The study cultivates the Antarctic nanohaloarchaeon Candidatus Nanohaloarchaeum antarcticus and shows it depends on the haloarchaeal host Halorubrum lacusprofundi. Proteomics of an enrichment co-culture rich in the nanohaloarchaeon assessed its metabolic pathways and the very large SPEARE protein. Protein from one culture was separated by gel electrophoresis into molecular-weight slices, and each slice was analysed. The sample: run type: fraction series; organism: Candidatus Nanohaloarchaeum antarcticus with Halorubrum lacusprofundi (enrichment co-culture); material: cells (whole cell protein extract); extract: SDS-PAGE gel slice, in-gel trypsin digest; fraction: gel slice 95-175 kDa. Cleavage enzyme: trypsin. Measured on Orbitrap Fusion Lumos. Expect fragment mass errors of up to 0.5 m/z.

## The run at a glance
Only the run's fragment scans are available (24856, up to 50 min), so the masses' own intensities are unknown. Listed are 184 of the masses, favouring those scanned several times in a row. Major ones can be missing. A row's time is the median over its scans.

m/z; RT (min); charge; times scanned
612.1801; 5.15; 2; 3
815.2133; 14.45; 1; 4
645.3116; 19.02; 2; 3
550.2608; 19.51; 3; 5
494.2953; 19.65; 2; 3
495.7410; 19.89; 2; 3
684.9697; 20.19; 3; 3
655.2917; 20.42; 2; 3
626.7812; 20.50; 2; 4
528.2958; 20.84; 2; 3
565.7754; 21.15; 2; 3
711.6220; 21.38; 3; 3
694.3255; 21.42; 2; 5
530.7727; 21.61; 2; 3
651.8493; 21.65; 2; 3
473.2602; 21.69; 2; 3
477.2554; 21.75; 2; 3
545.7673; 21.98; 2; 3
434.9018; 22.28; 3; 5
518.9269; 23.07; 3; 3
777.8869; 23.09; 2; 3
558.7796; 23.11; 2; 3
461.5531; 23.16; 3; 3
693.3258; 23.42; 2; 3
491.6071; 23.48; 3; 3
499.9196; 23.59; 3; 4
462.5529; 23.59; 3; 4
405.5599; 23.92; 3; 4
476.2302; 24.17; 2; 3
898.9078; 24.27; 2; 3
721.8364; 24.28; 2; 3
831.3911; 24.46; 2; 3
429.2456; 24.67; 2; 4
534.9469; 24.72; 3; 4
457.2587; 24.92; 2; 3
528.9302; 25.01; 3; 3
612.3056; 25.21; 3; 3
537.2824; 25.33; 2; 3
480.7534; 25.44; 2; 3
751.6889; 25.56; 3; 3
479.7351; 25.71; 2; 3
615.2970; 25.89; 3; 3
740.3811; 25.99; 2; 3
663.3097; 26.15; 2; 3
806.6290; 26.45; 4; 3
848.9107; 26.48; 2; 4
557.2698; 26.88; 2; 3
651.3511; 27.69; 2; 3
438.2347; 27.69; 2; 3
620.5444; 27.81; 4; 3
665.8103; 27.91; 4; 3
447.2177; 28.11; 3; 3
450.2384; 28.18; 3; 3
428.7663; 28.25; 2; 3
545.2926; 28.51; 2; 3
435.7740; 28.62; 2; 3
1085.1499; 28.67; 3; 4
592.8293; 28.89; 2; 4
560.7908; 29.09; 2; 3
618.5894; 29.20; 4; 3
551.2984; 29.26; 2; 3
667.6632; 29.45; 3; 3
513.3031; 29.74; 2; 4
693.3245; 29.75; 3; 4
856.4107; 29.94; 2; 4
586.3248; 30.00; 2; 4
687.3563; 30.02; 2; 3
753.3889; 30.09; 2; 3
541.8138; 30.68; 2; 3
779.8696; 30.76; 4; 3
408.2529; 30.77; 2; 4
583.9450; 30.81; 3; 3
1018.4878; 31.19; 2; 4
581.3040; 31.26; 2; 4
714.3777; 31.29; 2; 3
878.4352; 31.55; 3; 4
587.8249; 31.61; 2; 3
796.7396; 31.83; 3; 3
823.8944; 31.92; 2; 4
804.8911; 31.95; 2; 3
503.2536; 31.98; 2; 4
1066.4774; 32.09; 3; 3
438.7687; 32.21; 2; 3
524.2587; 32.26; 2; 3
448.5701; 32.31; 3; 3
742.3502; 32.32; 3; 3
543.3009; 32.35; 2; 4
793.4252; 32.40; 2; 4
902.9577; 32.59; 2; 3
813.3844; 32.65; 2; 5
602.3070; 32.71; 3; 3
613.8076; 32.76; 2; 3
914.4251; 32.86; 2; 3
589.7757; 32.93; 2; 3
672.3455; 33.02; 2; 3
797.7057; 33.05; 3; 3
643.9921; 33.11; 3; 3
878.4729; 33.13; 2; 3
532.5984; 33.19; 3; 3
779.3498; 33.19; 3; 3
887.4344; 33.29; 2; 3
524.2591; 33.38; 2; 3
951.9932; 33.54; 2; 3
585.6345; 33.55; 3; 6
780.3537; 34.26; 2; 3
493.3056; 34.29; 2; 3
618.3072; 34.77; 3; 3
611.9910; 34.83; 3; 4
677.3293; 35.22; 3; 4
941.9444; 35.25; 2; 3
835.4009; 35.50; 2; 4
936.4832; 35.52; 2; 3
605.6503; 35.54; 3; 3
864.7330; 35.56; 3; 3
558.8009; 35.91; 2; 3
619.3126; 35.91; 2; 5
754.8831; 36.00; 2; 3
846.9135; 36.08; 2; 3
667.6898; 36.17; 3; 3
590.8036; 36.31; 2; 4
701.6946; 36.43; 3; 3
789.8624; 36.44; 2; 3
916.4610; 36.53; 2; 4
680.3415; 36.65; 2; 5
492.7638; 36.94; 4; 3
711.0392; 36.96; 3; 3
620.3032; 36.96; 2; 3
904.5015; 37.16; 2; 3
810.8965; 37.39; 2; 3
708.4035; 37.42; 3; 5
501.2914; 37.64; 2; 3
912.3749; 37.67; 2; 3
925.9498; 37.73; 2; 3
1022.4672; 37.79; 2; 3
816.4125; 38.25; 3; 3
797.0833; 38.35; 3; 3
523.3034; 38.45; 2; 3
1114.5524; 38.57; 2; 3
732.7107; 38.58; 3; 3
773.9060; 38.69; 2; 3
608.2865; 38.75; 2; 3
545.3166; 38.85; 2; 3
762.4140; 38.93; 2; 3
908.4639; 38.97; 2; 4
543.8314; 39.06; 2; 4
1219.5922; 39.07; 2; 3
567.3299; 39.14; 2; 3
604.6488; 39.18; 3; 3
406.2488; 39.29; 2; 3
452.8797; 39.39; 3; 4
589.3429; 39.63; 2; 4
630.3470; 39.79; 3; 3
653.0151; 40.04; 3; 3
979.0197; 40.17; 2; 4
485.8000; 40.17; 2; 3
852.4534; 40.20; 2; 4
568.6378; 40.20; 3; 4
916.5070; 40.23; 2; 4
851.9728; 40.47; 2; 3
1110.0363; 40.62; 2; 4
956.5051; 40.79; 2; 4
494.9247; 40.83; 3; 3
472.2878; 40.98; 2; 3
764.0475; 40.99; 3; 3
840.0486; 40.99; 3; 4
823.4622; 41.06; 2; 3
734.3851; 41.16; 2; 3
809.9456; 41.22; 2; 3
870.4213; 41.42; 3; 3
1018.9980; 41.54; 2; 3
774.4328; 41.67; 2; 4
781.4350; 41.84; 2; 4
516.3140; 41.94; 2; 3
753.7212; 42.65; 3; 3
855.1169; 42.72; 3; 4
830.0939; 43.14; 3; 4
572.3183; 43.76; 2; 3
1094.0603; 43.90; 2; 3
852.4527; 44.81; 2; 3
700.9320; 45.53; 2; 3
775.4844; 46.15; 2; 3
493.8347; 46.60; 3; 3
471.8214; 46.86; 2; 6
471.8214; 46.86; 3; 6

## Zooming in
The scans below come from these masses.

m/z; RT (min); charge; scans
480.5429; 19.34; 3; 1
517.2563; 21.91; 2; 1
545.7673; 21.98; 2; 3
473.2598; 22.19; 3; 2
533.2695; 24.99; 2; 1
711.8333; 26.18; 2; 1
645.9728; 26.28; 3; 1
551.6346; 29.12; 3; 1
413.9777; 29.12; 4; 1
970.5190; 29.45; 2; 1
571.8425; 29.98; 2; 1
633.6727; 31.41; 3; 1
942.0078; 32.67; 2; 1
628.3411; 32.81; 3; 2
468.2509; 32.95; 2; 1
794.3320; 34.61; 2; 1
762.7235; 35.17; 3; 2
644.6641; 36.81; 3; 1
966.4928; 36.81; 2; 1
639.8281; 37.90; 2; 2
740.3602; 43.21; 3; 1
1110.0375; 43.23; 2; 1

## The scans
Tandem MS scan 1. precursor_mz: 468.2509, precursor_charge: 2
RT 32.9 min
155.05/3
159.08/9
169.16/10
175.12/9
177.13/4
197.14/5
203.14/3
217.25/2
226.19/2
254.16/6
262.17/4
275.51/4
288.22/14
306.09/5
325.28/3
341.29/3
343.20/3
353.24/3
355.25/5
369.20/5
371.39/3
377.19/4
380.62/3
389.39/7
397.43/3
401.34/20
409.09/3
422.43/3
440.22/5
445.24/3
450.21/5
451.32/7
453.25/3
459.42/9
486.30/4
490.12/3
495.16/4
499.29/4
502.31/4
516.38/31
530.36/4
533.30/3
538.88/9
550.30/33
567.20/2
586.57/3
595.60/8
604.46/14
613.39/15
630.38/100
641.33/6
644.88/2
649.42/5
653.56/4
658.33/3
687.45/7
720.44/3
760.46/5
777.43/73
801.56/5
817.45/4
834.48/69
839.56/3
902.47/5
Suggested sequence: TGFNDLLR
Reliability: confident, 99%
Peak identities: y1 = 175.12 | y2 = 288.22 | y3 = 401.34 | y4 = 516.38 | y5 = 630.38 | y6 = 777.43 | y7 = 834.48 | b2 = 159.08 | b3 = 306.09 | y4-NH3 = 499.29 | y5-NH3 = 613.39 | y6-NH3 = 760.46 | y7-NH3 = 817.45 | parent-H2O 2+ = 459.42

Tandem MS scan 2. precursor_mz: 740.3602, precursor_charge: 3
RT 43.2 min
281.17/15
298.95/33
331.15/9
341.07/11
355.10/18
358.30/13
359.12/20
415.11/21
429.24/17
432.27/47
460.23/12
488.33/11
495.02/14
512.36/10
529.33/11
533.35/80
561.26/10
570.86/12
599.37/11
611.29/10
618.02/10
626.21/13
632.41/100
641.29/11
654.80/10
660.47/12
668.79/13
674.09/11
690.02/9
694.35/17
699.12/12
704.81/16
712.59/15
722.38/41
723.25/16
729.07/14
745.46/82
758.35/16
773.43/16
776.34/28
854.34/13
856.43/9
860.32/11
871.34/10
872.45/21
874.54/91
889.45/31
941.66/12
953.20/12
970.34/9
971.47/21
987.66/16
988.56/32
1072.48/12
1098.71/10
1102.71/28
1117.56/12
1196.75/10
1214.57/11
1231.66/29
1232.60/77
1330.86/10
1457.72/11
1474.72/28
Suggested sequence: SQDESNDLVEDLEIVTGVTR
Reliability: confident, 99%
Peak identities: y4 = 432.27 | y5 = 533.35 | y6 = 632.41 | y7 = 745.46 | y8 = 874.54 | y9 = 987.66 | y10 = 1102.71 | y11 = 1231.66 | y12 = 1330.86 | y13 2+ = 722.38 | b3 = 331.15 | b4 = 460.23 | b7 = 776.34 | b8 = 889.45 | b9 = 988.56 | b10 = 1117.56 | b11 = 1232.60 | b13 = 1474.72 | y3-NH3 = 358.30 | b5-H2O = 529.33 | b7-H2O = 758.35 | b9-NH3 = 971.47 | b11-H2O = 1214.57 | b13-H2O 2+ = 729.07

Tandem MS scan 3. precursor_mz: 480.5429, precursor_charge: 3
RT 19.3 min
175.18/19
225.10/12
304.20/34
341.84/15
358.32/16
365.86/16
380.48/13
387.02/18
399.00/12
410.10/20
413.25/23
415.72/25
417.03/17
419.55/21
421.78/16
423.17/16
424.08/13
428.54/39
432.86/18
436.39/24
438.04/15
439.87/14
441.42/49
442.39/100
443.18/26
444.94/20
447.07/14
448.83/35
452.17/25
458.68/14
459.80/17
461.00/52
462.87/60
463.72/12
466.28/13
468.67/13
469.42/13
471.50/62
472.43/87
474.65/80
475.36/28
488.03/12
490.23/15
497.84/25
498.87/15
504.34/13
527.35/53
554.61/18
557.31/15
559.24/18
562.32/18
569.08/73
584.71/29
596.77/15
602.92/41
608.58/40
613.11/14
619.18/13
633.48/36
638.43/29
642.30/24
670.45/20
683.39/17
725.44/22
Suggested sequence: DRDGDRYEEER
Reliability: confident, 99%
Peak identities: y1 = 175.18 | y2 = 304.20 | y4 = 562.32 | y5 = 725.44 | y6 2+ = 441.42 | y8 2+ = 527.35 | y9 2+ = 584.71 | y10 3+ = 442.39 | b3 = 387.02 | b5 = 559.24 | b6 2+ = 358.32 | b7 2+ = 439.87 | b8 2+ = 504.34 | b9 2+ = 569.08 | b10 2+ = 633.48 | parent-H2O 3+ = 474.65

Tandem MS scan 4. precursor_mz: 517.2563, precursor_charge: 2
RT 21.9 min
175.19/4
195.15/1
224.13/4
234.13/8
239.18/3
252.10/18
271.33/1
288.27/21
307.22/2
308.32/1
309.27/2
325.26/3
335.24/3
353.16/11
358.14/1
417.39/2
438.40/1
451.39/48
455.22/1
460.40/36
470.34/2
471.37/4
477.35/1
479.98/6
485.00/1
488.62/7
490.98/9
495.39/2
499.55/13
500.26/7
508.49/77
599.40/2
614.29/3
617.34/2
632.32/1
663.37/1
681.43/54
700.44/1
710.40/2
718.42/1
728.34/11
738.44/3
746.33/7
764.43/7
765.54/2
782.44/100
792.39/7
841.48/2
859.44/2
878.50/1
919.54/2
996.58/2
Suggested sequence: GGHTYTEIR
Reliability: confident, 99%
Peak identities: y1 = 175.19 | y2 = 288.27 | y3 = 417.39 | y5 = 681.43 | y6 = 782.44 | y7 2+ = 460.40 | b3 = 252.10 | b4 = 353.16 | b6 = 617.34 | b7 = 746.33 | b8 = 859.44 | y4-H2O = 500.26 | y6-H2O = 764.43 | y7-H2O 2+ = 451.39 | b3-H2O = 234.13 | b4-H2O = 335.24 | b6-H2O = 599.40 | b7-H2O = 728.34 | a3 = 224.13 | a4 = 325.26 | parent-H2O 2+ = 508.49 | y6-H2O isotope = 765.54

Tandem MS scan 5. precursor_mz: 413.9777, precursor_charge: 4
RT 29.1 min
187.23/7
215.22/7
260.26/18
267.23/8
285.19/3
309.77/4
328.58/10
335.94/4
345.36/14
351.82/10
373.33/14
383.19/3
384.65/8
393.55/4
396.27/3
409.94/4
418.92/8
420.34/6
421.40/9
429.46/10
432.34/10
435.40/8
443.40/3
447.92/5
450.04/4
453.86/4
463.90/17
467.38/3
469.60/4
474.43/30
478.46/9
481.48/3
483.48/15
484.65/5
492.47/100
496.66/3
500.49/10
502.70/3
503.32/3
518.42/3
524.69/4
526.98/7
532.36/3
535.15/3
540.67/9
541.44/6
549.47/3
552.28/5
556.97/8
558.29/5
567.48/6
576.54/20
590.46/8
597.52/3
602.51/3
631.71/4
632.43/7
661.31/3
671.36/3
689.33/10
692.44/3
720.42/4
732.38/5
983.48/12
Suggested sequence: FFHTQAHGGPVTLLK
Reliability: confident, 99%
Peak identities: y2 = 260.26 | y3 = 373.33 | y3 2+ = 187.23 | y4 = 474.43 | b3 = 432.34 | b5 = 661.31 | b6 = 732.38 | b7 2+ = 435.40 | b8 2+ = 463.90 | b9 = 983.48 | b9 2+ = 492.47 | b9 3+ = 328.58 | b10 2+ = 540.67 | b11 2+ = 590.46 | b9-H2O 2+ = 483.48

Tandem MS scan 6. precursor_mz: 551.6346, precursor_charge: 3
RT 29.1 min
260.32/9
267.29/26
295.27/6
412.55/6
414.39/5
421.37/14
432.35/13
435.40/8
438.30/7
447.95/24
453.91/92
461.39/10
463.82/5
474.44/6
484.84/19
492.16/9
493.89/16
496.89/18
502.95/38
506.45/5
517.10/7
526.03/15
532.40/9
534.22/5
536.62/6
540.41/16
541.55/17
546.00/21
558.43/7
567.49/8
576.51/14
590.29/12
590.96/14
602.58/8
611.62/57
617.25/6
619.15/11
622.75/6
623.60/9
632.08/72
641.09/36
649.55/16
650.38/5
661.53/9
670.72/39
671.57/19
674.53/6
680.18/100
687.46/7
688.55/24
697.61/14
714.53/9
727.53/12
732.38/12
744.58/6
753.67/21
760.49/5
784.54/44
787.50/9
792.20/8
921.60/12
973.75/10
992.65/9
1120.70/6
Same neutral mass as scan 5, at another charge and at about the same time. Recurring here: that scan's b3, b6, b7 2+, b8 2+, b9 2+, b11 2+, y2 and y4.
Suggested sequence: FFHTQAHGGPVTLLK
Reliability: confident, 99%
Peak identities: y2 = 260.32 | y4 = 474.44 | y6 = 670.72 | y7 = 727.53 | y8 = 784.54 | y9 = 921.60 | y9 2+ = 461.39 | y10 = 992.65 | y11 = 1120.70 | y12 2+ = 611.62 | y13 2+ = 680.18 | y13 3+ = 453.91 | y14 2+ = 753.67 | b2 = 295.27 | b3 = 432.35 | b6 = 732.38 | b7 2+ = 435.40 | b8 2+ = 463.82 | b9 2+ = 492.16 | b11 2+ = 590.29 | b12 2+ = 641.09 | b13 2+ = 697.61 | y14-H2O 2+ = 744.58 | b12-H2O 2+ = 632.08 | b13-H2O 2+ = 688.55 | b4 2+ or a2 = 267.29 | y14 3+ or b14 3+ = 502.95 | parent-H2O 3+ = 546.00 | y6 isotope = 671.57

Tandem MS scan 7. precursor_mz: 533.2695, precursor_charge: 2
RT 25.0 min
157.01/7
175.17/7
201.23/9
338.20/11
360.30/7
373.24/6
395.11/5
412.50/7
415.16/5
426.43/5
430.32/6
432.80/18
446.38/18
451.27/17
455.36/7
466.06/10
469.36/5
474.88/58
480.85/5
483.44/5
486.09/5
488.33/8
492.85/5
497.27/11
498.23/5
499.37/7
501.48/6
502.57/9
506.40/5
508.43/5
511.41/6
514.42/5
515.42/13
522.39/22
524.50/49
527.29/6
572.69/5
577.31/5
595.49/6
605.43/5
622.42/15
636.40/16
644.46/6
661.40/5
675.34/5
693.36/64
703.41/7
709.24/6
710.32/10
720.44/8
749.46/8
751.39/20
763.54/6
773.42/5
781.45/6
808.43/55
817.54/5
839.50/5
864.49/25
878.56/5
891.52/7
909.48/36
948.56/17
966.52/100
Suggested sequence: VGTDGNALYR
Reliability: confident, 99%
Peak identities: y1 = 175.17 | y2 = 338.20 | y3 = 451.27 | y4 = 522.39 | y5 = 636.40 | y6 = 693.36 | y7 = 808.43 | y8 = 909.48 | y8 2+ = 455.36 | y9 = 966.52 | b4 = 373.24 | b5 = 430.32 | y6-H2O = 675.34 | y8-H2O 2+ = 446.38 | y9-H2O = 948.56 | y9-H2O 2+ = 474.88 | b6-NH3 = 527.29 | b8-H2O = 710.32 | parent-H2O 2+ = 524.50

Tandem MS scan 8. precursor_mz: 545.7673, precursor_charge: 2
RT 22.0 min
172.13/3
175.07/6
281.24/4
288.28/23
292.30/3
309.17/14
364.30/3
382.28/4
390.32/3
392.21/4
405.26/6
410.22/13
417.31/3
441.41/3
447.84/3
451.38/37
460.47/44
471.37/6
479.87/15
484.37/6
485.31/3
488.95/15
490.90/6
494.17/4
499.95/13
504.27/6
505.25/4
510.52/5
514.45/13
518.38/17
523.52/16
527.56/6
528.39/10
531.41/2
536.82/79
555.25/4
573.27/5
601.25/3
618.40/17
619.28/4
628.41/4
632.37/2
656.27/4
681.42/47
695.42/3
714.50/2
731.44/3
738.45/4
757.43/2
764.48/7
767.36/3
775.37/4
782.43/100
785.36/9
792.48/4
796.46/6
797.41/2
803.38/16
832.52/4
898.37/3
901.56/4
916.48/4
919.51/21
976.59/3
Relative to scan 4, the neutral mass is about 57.02 Da heavier. The peaks in common include that scan's y1, y2, y3, y5, y6 and y7 2+. Shifted by that mass: that scan's b3 to 309.17, b4 to 410.22, b7 to 803.38, b8 to 916.48.
Suggested sequence: (cam)-GGHTYTEIR
Reliability: probable, 90%
Peak identities: y1 = 175.07 | y2 = 288.28 | y3 = 417.31 | y4 = 518.38 | y5 = 681.42 | y6 = 782.43 | y7 = 919.51 | y7 2+ = 460.47 | y8 = 976.59 | y8 2+ = 488.95 | b2 = 172.13 | b3 = 309.17 | b4 = 410.22 | b5 = 573.27 | b7 = 803.38 | b8 = 916.48 | y6-H2O = 764.48 | y7-H2O = 901.56 | y7-H2O 2+ = 451.38 | y8-H2O 2+ = 479.87 | b4-H2O = 392.21 | b5-H2O = 555.25 | b6-H2O = 656.27 | b7-H2O = 785.36 | b8-H2O = 898.37 | a3 = 281.24 | a7 = 775.37 | parent-H2O 2+ = 536.82

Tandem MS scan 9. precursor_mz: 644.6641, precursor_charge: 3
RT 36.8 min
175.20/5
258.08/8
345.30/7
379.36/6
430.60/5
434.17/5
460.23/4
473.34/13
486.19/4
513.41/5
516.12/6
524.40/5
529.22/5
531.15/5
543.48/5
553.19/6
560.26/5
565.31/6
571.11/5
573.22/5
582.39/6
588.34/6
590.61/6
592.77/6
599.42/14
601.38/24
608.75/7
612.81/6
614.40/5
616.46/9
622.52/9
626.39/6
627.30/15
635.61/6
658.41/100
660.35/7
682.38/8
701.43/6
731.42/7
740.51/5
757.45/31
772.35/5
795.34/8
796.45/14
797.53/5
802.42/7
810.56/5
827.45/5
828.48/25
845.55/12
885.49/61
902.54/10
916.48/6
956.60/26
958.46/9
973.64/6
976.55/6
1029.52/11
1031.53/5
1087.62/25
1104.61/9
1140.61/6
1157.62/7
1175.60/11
Suggested sequence: GSMLNLTQMAGAVGQQAVR
Reliability: confident, 99%
Peak identities: y1 = 175.20 | y3 = 345.30 | y4 = 473.34 | y5 = 601.38 | y6 = 658.41 | y7 = 757.45 | y7 2+ = 379.36 | y8 = 828.48 | y9 = 885.49 | y10 = 956.60 | y11 = 1087.62 | b6 = 616.46 | b8 = 845.55 | b9 = 976.55 | b10 2+ = 524.40 | b11 = 1104.61 | b12 = 1175.60 | y7-NH3 = 740.51 | y8-H2O = 810.56 | b8-H2O = 827.45 | b9-H2O = 958.46 | b10-H2O = 1029.52 | b12-H2O = 1157.62 | b6-NH3 or y12-H2O 2+ = 599.42

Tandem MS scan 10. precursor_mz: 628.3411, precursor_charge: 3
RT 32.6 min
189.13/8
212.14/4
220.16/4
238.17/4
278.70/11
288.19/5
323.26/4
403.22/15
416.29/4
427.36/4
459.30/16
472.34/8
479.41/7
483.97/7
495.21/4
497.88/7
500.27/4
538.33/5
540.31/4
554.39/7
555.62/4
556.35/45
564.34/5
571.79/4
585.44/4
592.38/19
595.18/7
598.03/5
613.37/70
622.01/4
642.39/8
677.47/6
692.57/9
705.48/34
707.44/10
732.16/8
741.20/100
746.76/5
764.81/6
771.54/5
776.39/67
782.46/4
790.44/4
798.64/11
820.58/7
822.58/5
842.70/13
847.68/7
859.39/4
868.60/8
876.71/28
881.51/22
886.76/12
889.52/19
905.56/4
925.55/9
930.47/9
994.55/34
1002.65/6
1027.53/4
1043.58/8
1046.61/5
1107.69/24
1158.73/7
Suggested sequence: MGVDPPKGVLLYGPPGTGK
Reliability: confident, 99%
Peak identities: y5 = 459.30 | y6 = 556.35 | y6 2+ = 278.70 | y7 = 613.37 | y8 = 776.39 | y9 = 889.52 | y10 = 1002.65 | y12 = 1158.73 | y14 2+ = 692.57 | y15 2+ = 741.20 | y16 2+ = 798.64 | y18 2+ = 876.71 | b2 = 189.13 | b4 = 403.22 | b5 = 500.27 | b8 = 782.46 | b9 = 881.51 | b10 = 994.55 | b10 2+ = 497.88 | b11 = 1107.69 | b11 2+ = 554.39 | y6-H2O = 538.33 | b7-H2O = 707.44

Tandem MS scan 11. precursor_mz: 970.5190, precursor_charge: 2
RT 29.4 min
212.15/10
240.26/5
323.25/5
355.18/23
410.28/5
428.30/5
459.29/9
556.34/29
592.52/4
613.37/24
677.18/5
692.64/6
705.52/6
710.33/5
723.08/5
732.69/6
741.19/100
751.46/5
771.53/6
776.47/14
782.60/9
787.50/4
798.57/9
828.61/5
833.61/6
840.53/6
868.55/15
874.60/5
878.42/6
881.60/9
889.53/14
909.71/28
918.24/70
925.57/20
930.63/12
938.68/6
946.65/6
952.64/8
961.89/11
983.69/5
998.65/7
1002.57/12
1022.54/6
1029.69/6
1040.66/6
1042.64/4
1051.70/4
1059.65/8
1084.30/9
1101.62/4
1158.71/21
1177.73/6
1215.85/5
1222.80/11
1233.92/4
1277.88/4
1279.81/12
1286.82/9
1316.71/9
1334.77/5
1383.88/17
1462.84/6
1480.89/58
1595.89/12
Suggested sequence: (cam)-MGVDPPKGVLLYGPPGTGK
Reliability: possible, 40%
Next best: M(cam)GVDPPKGVLLYGPPGTGK - unlikely, 25%; MGVD(cam)PPKGVLLYGPPGTGK - unlikely, 5%
Too few site-determining ions to place the modification firmly.
Peak identities for the leading candidate: y5 = 459.29 | y6 = 556.34 | y7 = 613.37 | y8 = 776.47 | y9 = 889.53 | y10 = 1002.57 | y11 = 1101.62 | y12 = 1158.71 | y13 = 1286.82 | y14 = 1383.88 | y14 2+ = 692.64 | y15 = 1480.89 | y15 2+ = 741.19 | y16 = 1595.89 | y16 2+ = 798.57 | b7 = 782.60 | b10 = 1051.70 | y15-H2O = 1462.84 | parent-H2O 2+ = 961.89

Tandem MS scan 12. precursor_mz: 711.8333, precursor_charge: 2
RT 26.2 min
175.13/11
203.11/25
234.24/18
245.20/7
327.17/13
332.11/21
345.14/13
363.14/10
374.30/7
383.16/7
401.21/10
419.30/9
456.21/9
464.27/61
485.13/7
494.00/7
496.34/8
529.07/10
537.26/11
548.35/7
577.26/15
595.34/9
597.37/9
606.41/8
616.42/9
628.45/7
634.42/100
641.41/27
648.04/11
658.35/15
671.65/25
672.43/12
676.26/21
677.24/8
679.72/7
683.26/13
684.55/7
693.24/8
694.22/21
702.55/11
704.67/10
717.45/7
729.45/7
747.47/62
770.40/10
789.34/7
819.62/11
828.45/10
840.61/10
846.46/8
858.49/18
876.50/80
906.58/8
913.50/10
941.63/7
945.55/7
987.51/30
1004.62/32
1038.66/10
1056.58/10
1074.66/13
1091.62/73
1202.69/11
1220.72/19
Suggested sequence: SDESQELGITESK
Reliability: confident, 99%
Peak identities: y2 = 234.24 | y3 = 363.14 | y4 = 464.27 | y5 = 577.26 | y6 = 634.42 | y7 = 747.47 | y7 2+ = 374.30 | y8 = 876.50 | y9 = 1004.62 | y10 = 1091.62 | y11 = 1220.72 | b2 = 203.11 | b3 = 332.11 | b4 = 419.30 | b6 = 676.26 | b7 = 789.34 | b8 = 846.46 | y3-H2O = 345.14 | y6-H2O = 616.42 | y7-H2O = 729.45 | y8-H2O = 858.49 | y9-NH3 = 987.51 | y9-H2O 2+ = 494.00 | b4-H2O = 401.21 | b6-H2O = 658.35 | b8-H2O = 828.45 | a2 = 175.13 | b6 isotope = 677.24

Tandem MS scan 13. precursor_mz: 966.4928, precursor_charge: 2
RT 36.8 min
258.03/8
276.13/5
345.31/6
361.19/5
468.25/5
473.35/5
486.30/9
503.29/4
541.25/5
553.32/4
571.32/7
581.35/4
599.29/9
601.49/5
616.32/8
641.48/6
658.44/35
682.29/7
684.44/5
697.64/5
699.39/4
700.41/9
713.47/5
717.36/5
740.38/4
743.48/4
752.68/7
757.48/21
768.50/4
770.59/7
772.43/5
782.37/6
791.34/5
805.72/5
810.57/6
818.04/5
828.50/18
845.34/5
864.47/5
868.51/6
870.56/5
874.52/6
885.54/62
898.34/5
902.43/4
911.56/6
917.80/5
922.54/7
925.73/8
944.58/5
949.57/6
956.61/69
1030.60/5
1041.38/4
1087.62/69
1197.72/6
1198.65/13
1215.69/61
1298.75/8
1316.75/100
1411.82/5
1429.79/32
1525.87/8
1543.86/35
Same neutral mass as scan 9, in a different charge state and at about the same time. Recurring here: that scan's y4, y5, y6, y7, y8, y9, y10 and y11.
Suggested sequence: GSMLNLTQMAGAVGQQAVR
Reliability: confident, 99%
Peak identities: y3 = 345.31 | y4 = 473.35 | y5 = 601.49 | y6 = 658.44 | y7 = 757.48 | y8 = 828.50 | y9 = 885.54 | y10 = 956.61 | y11 = 1087.62 | y12 = 1215.69 | y13 = 1316.75 | y14 = 1429.79 | y15 = 1543.86 | y15 2+ = 772.43 | b3 = 276.13 | b5 = 503.29 | b6 = 616.32 | b7 = 717.36 | b8 = 845.34 | y6-NH3 = 641.48 | y7-NH3 = 740.38 | y8-H2O = 810.57 | y9-NH3 = 868.51 | y12-NH3 = 1198.65 | y13-H2O = 1298.75 | y14-H2O = 1411.82 | y15-H2O = 1525.87 | b5-NH3 = 486.30 | b6-NH3 = 599.29 | b7-H2O = 699.39 | b7-NH3 = 700.41 | b10-NH3 = 1030.60 | a4 = 361.19

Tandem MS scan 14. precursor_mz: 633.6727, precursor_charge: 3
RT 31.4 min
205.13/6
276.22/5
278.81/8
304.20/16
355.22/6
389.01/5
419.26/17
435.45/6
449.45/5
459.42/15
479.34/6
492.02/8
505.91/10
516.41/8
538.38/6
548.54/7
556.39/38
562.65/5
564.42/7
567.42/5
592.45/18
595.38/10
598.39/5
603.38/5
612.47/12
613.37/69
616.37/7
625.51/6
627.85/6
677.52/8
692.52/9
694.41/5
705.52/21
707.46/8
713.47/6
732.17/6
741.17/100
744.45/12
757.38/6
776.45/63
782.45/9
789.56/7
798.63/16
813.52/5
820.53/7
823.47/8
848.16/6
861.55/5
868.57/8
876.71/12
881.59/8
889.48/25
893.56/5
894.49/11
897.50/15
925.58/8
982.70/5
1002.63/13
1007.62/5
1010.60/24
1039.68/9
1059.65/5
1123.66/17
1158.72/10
Compared with scan 10, this peptide measures about 15.99 Da heavier. The peaks in common include that scan's y8, y9, y10, y12, y14 2+, y15 2+, y16 2+ and y18 2+. Shifted by that mass: that scan's b2 to 205.13, b4 to 419.26, b5 to 516.41, b9 to 897.50, b10 to 1010.60.
Suggested sequence: M(ox)GVDPPKGVLLYGPPGTGK
Reliability: confident, 99%
Peak identities: y5 = 459.42 | y6 = 556.39 | y6 2+ = 278.81 | y8 = 776.45 | y9 = 889.48 | y10 = 1002.63 | y12 = 1158.72 | y14 2+ = 692.52 | y15 2+ = 741.17 | y16 2+ = 798.63 | y17 2+ = 848.16 | y18 2+ = 876.71 | b2 = 205.13 | b3 = 304.20 | b4 = 419.26 | b5 = 516.41 | b9 = 897.50 | b9 2+ = 449.45 | b10 = 1010.60 | b10 2+ = 505.91 | b11 = 1123.66 | y6-H2O = 538.38 | a3 = 276.22 | a7 = 713.47 | y7-H2O or b6-H2O = 595.38 | y7 or b6 = 613.37

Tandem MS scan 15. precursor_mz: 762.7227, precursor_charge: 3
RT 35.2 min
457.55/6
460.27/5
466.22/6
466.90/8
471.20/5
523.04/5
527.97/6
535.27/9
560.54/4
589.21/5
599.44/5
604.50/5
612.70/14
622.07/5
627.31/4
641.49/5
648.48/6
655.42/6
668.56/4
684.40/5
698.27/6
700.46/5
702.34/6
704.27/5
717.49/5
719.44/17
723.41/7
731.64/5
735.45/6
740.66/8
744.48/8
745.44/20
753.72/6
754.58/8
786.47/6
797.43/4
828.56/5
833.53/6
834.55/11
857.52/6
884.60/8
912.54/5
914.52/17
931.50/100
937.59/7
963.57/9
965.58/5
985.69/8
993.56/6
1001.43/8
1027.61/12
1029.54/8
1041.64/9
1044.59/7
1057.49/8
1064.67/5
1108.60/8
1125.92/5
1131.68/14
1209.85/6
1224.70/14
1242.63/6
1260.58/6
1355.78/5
Suggested sequence: VAWDKGEQIQSIPDAIGTAMR
Reliability: confident, 99%
Peak identities: y5 = 535.27 | y6 = 648.48 | y7 = 719.44 | y8 = 834.55 | y9 = 931.50 | y10 = 1044.59 | y11 = 1131.68 | y18 2+ = 965.58 | b7 = 786.47 | b8 = 914.52 | b9 = 1027.61 | b11 = 1242.63 | b12 = 1355.78 | y4-H2O = 460.27 | b11-H2O = 1224.70

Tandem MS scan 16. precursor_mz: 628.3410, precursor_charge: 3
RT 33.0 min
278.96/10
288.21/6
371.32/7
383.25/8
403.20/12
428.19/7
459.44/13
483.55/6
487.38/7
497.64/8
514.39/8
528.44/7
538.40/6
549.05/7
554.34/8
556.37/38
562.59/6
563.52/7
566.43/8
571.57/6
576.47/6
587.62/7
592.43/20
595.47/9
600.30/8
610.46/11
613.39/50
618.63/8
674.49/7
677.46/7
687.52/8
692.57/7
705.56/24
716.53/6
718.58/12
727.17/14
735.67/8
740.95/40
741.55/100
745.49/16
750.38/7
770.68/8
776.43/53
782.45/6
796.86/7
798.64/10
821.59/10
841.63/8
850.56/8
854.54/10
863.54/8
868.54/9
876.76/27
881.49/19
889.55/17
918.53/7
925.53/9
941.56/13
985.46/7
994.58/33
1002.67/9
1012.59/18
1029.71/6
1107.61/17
The same precursor as scan 10 and at about the same time. Recurring here: that scan's y7, y8, y9, y10, y14 2+, y15 2+, y16 2+ and y18 2+.
Suggested sequence: MGVDPPKGVLLYGPPGTGK
Reliability: confident, 99%
Peak identities: y5 = 459.44 | y6 = 556.37 | y6 2+ = 278.96 | y7 = 613.39 | y8 = 776.43 | y9 = 889.55 | y10 = 1002.67 | y14 2+ = 692.57 | y15 2+ = 740.95 | y16 2+ = 798.64 | y18 2+ = 876.76 | b4 = 403.20 | b8 = 782.45 | b9 = 881.49 | b10 = 994.58 | b10 2+ = 497.64 | b11 = 1107.61 | b11 2+ = 554.34 | y6-H2O = 538.40 | b9-H2O = 863.54

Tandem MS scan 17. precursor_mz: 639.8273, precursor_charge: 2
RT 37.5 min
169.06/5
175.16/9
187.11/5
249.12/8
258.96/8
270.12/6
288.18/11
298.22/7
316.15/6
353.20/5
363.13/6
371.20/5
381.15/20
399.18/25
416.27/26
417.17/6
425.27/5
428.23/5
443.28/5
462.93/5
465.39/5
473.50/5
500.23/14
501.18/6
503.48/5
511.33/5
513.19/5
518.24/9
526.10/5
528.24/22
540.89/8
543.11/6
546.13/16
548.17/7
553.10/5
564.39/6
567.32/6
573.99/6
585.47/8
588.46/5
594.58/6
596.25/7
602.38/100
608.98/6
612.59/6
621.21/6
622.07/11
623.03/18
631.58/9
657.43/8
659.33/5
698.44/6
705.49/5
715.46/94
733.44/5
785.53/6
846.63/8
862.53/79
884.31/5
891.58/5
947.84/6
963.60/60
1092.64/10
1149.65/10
Suggested sequence: EGETFLWQLR
Reliability: confident, 99%
Peak identities: y1 = 175.16 | y3 = 416.27 | y4 = 602.38 | y5 = 715.46 | y6 = 862.53 | y7 = 963.60 | y8 = 1092.64 | y9 = 1149.65 | b2 = 187.11 | b3 = 316.15 | b4 = 417.17 | b5 = 564.39 | y5-NH3 = 698.44 | b2-H2O = 169.06 | b3-H2O = 298.22 | b4-H2O = 399.18 | b6-H2O = 659.33 | a3 or y2 = 288.18

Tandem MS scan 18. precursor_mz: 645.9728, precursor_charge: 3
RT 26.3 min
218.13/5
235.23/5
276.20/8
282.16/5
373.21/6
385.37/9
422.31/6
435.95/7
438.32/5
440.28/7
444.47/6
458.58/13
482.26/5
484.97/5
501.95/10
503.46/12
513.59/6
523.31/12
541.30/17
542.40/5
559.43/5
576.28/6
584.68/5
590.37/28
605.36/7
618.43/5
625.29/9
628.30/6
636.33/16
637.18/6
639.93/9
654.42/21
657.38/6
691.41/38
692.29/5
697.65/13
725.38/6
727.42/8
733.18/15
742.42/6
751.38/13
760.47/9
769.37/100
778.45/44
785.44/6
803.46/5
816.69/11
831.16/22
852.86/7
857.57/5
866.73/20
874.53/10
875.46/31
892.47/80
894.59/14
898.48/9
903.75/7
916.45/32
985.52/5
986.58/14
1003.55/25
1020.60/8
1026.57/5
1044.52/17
Suggested sequence: GSHSATLDFQNSTSGEVAK
Reliability: confident, 99%
Peak identities: y2 = 218.13 | y5 = 503.46 | y6 = 590.37 | y7 = 691.41 | y8 = 778.45 | y9 = 892.47 | y10 = 1020.60 | b3 = 282.16 | b5 = 440.28 | b6 = 541.30 | b7 = 654.42 | b8 = 769.37 | b8 2+ = 385.37 | b9 = 916.45 | b9 2+ = 458.58 | b10 = 1044.52 | y8-H2O = 760.47 | y9-NH3 = 875.46 | y10-NH3 = 1003.55 | y10-H2O 2+ = 501.95 | b5-H2O = 422.31 | b7-H2O = 636.33 | b8-H2O = 751.38 | b9-H2O = 898.48 | b10-H2O = 1026.57 | b6 isotope = 542.40 | b7-H2O isotope = 637.18 | y7 isotope = 692.29

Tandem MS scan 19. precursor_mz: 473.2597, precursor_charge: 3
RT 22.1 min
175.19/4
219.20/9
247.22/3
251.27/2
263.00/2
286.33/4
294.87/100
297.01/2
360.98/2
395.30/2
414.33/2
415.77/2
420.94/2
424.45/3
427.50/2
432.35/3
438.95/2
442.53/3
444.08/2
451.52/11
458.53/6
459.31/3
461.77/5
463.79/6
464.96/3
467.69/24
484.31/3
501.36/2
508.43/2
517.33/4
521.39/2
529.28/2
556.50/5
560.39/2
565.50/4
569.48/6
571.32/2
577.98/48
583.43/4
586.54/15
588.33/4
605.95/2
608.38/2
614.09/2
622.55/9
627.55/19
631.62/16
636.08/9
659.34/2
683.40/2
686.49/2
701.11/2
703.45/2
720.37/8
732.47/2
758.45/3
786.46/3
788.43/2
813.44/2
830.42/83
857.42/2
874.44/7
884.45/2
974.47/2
Suggested sequence: FVNRPTDSGLRR
Reliability: confident, 99%
Peak identities: y1 = 175.19 | y5 = 588.33 | y5 2+ = 294.87 | y6 = 703.45 | y8 2+ = 451.52 | y10 2+ = 586.54 | y11 2+ = 636.08 | b2 = 247.22 | b4 = 517.33 | b7 = 830.42 | b7 2+ = 415.77 | b9 = 974.47 | b11 2+ = 622.55 | y4-NH3 = 484.31 | y5-NH3 = 571.32 | a2 = 219.20 | parent-H2O 3+ = 467.69

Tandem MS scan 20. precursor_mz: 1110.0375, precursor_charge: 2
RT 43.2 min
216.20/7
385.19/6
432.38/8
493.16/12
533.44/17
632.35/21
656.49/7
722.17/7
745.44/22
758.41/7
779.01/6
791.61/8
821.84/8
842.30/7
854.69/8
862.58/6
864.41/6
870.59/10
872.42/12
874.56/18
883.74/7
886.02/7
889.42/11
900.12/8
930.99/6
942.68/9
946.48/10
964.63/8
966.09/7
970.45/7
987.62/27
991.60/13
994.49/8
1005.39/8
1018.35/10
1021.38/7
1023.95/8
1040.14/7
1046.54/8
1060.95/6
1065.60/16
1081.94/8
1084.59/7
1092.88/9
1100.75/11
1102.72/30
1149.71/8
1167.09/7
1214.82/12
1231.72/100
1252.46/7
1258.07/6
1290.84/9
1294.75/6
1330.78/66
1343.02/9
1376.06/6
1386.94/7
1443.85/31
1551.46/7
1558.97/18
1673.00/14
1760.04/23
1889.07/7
Same neutral mass as scan 2, at another charge and at about the same time. The peaks in common include scan 2's y5, y6, y7, y8, y9, y10, y11 and y12.
Suggested sequence: SQDESNDLVEDLEIVTGVTR
Reliability: confident, 99%
Peak identities: y4 = 432.38 | y5 = 533.44 | y6 = 632.35 | y7 = 745.44 | y8 = 874.56 | y9 = 987.62 | y10 = 1102.72 | y11 = 1231.72 | y12 = 1330.78 | y13 = 1443.85 | y14 = 1558.97 | y15 = 1673.00 | y16 = 1760.04 | y17 = 1889.07 | b2 = 216.20 | b8 = 889.42 | y10-H2O = 1084.59 | b7-H2O = 758.41 | b8-NH3 = 872.42 | b9-H2O = 970.45

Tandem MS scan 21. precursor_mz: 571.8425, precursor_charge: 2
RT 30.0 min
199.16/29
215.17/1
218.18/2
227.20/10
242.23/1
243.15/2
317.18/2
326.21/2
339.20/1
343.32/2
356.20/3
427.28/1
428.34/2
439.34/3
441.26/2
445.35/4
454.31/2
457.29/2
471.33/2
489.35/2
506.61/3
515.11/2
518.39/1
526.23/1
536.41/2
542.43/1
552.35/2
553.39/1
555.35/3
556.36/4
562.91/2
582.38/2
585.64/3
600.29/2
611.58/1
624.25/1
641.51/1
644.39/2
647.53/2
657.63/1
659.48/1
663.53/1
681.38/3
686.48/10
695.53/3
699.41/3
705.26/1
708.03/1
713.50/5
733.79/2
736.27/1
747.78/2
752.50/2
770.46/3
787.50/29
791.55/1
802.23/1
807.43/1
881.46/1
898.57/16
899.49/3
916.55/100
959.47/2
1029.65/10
Suggested sequence: LIETLQQVAK
Reliability: confident, 99%
Peak identities: y2 = 218.18 | y3 = 317.18 | y4 = 445.35 | y6 = 686.48 | y7 = 787.50 | y8 = 916.55 | y9 = 1029.65 | b2 = 227.20 | b3 = 356.20 | b4 = 457.29 | y4-NH3 = 428.34 | y5-H2O = 555.35 | y5-NH3 = 556.36 | y7-NH3 = 770.46 | y8-H2O = 898.57 | b4-H2O = 439.34 | b5-H2O = 552.35 | b6-NH3 = 681.38 | a2 = 199.16 | parent-H2O 2+ = 562.91

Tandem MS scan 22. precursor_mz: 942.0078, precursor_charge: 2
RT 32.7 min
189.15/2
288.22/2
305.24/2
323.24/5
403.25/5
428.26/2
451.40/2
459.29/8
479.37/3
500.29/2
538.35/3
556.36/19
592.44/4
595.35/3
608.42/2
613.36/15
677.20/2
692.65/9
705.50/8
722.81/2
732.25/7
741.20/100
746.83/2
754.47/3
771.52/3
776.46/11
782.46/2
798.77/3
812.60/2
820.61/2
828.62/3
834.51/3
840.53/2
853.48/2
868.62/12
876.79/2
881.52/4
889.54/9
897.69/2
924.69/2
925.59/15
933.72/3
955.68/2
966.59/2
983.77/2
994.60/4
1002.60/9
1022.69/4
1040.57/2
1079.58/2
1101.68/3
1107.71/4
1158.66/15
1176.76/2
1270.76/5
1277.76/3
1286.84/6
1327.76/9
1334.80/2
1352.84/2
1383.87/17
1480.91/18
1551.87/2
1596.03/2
The same neutral mass as scan 16, at another charge and at about the same time. The peaks in common include that scan's y6, y7, y8, y9, y10, y14 2+, y15 2+ and y18 2+.
Suggested sequence: MGVDPPKGVLLYGPPGTGK
Reliability: confident, 99%
Peak identities: y3 = 305.24 | y5 = 459.29 | y6 = 556.36 | y7 = 613.36 | y8 = 776.46 | y9 = 889.54 | y10 = 1002.60 | y11 = 1101.68 | y12 = 1158.66 | y13 = 1286.84 | y14 = 1383.87 | y14 2+ = 692.65 | y15 = 1480.91 | y15 2+ = 741.20 | y18 2+ = 876.79 | b2 = 189.15 | b4 = 403.25 | b5 = 500.29 | b8 = 782.46 | b9 = 881.52 | b10 = 994.60 | b11 = 1107.71 | b12 = 1270.76 | b13 = 1327.76 | b17 2+ = 840.53 | y6-H2O = 538.35 | y7-H2O = 595.35 | a8 = 754.47 | a9 = 853.48

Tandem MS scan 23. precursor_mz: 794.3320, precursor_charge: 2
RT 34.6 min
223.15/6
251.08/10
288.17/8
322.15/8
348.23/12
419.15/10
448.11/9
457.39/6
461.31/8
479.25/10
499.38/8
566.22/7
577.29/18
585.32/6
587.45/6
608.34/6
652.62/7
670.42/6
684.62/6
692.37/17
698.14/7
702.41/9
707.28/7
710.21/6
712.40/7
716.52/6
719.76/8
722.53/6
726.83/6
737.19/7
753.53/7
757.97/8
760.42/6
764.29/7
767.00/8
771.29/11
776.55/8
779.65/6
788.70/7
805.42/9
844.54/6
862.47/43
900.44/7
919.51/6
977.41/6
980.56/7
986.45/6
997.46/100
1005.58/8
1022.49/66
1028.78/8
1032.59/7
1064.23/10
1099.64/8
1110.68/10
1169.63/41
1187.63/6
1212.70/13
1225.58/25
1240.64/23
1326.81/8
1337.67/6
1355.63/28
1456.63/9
Suggested sequence: MTDAFC(cam)GIDESWR
Reliability: confident, 99%
Peak identities: y3 = 448.11 | y4 = 577.29 | y5 = 692.37 | y6 = 805.42 | y7 = 862.47 | y8 = 1022.49 | y9 = 1169.63 | y9 2+ = 585.32 | y10 = 1240.64 | y11 = 1355.63 | y12 = 1456.63 | b3 = 348.23 | b4 = 419.15 | b5 = 566.22 | y7-H2O = 844.54 | y11-H2O = 1337.67

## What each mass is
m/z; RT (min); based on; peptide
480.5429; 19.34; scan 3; DRDGDRYEEER
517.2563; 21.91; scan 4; GGHTYTEIR
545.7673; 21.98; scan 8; (cam)-GGHTYTEIR
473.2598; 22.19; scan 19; FVNRPTDSGLRR
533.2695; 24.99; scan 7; VGTDGNALYR
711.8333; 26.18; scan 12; SDESQELGITESK
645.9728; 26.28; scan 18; GSHSATLDFQNSTSGEVAK
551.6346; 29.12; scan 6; FFHTQAHGGPVTLLK
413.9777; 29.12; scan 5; FFHTQAHGGPVTLLK
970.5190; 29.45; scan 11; (cam)-MGVDPPKGVLLYGPPGTGK (only a guess)
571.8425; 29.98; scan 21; LIETLQQVAK
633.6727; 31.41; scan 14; M(ox)GVDPPKGVLLYGPPGTGK
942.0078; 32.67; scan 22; MGVDPPKGVLLYGPPGTGK
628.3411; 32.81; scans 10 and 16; MGVDPPKGVLLYGPPGTGK
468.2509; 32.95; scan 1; TGFNDLLR
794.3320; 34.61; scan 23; MTDAFC(cam)GIDESWR
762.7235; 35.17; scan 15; VAWDKGEQIQSIPDAIGTAMR
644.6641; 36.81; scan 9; GSMLNLTQMAGAVGQQAVR
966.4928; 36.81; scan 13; GSMLNLTQMAGAVGQQAVR
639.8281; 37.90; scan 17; EGETFLWQLR
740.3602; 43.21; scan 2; SQDESNDLVEDLEIVTGVTR
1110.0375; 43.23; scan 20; SQDESNDLVEDLEIVTGVTR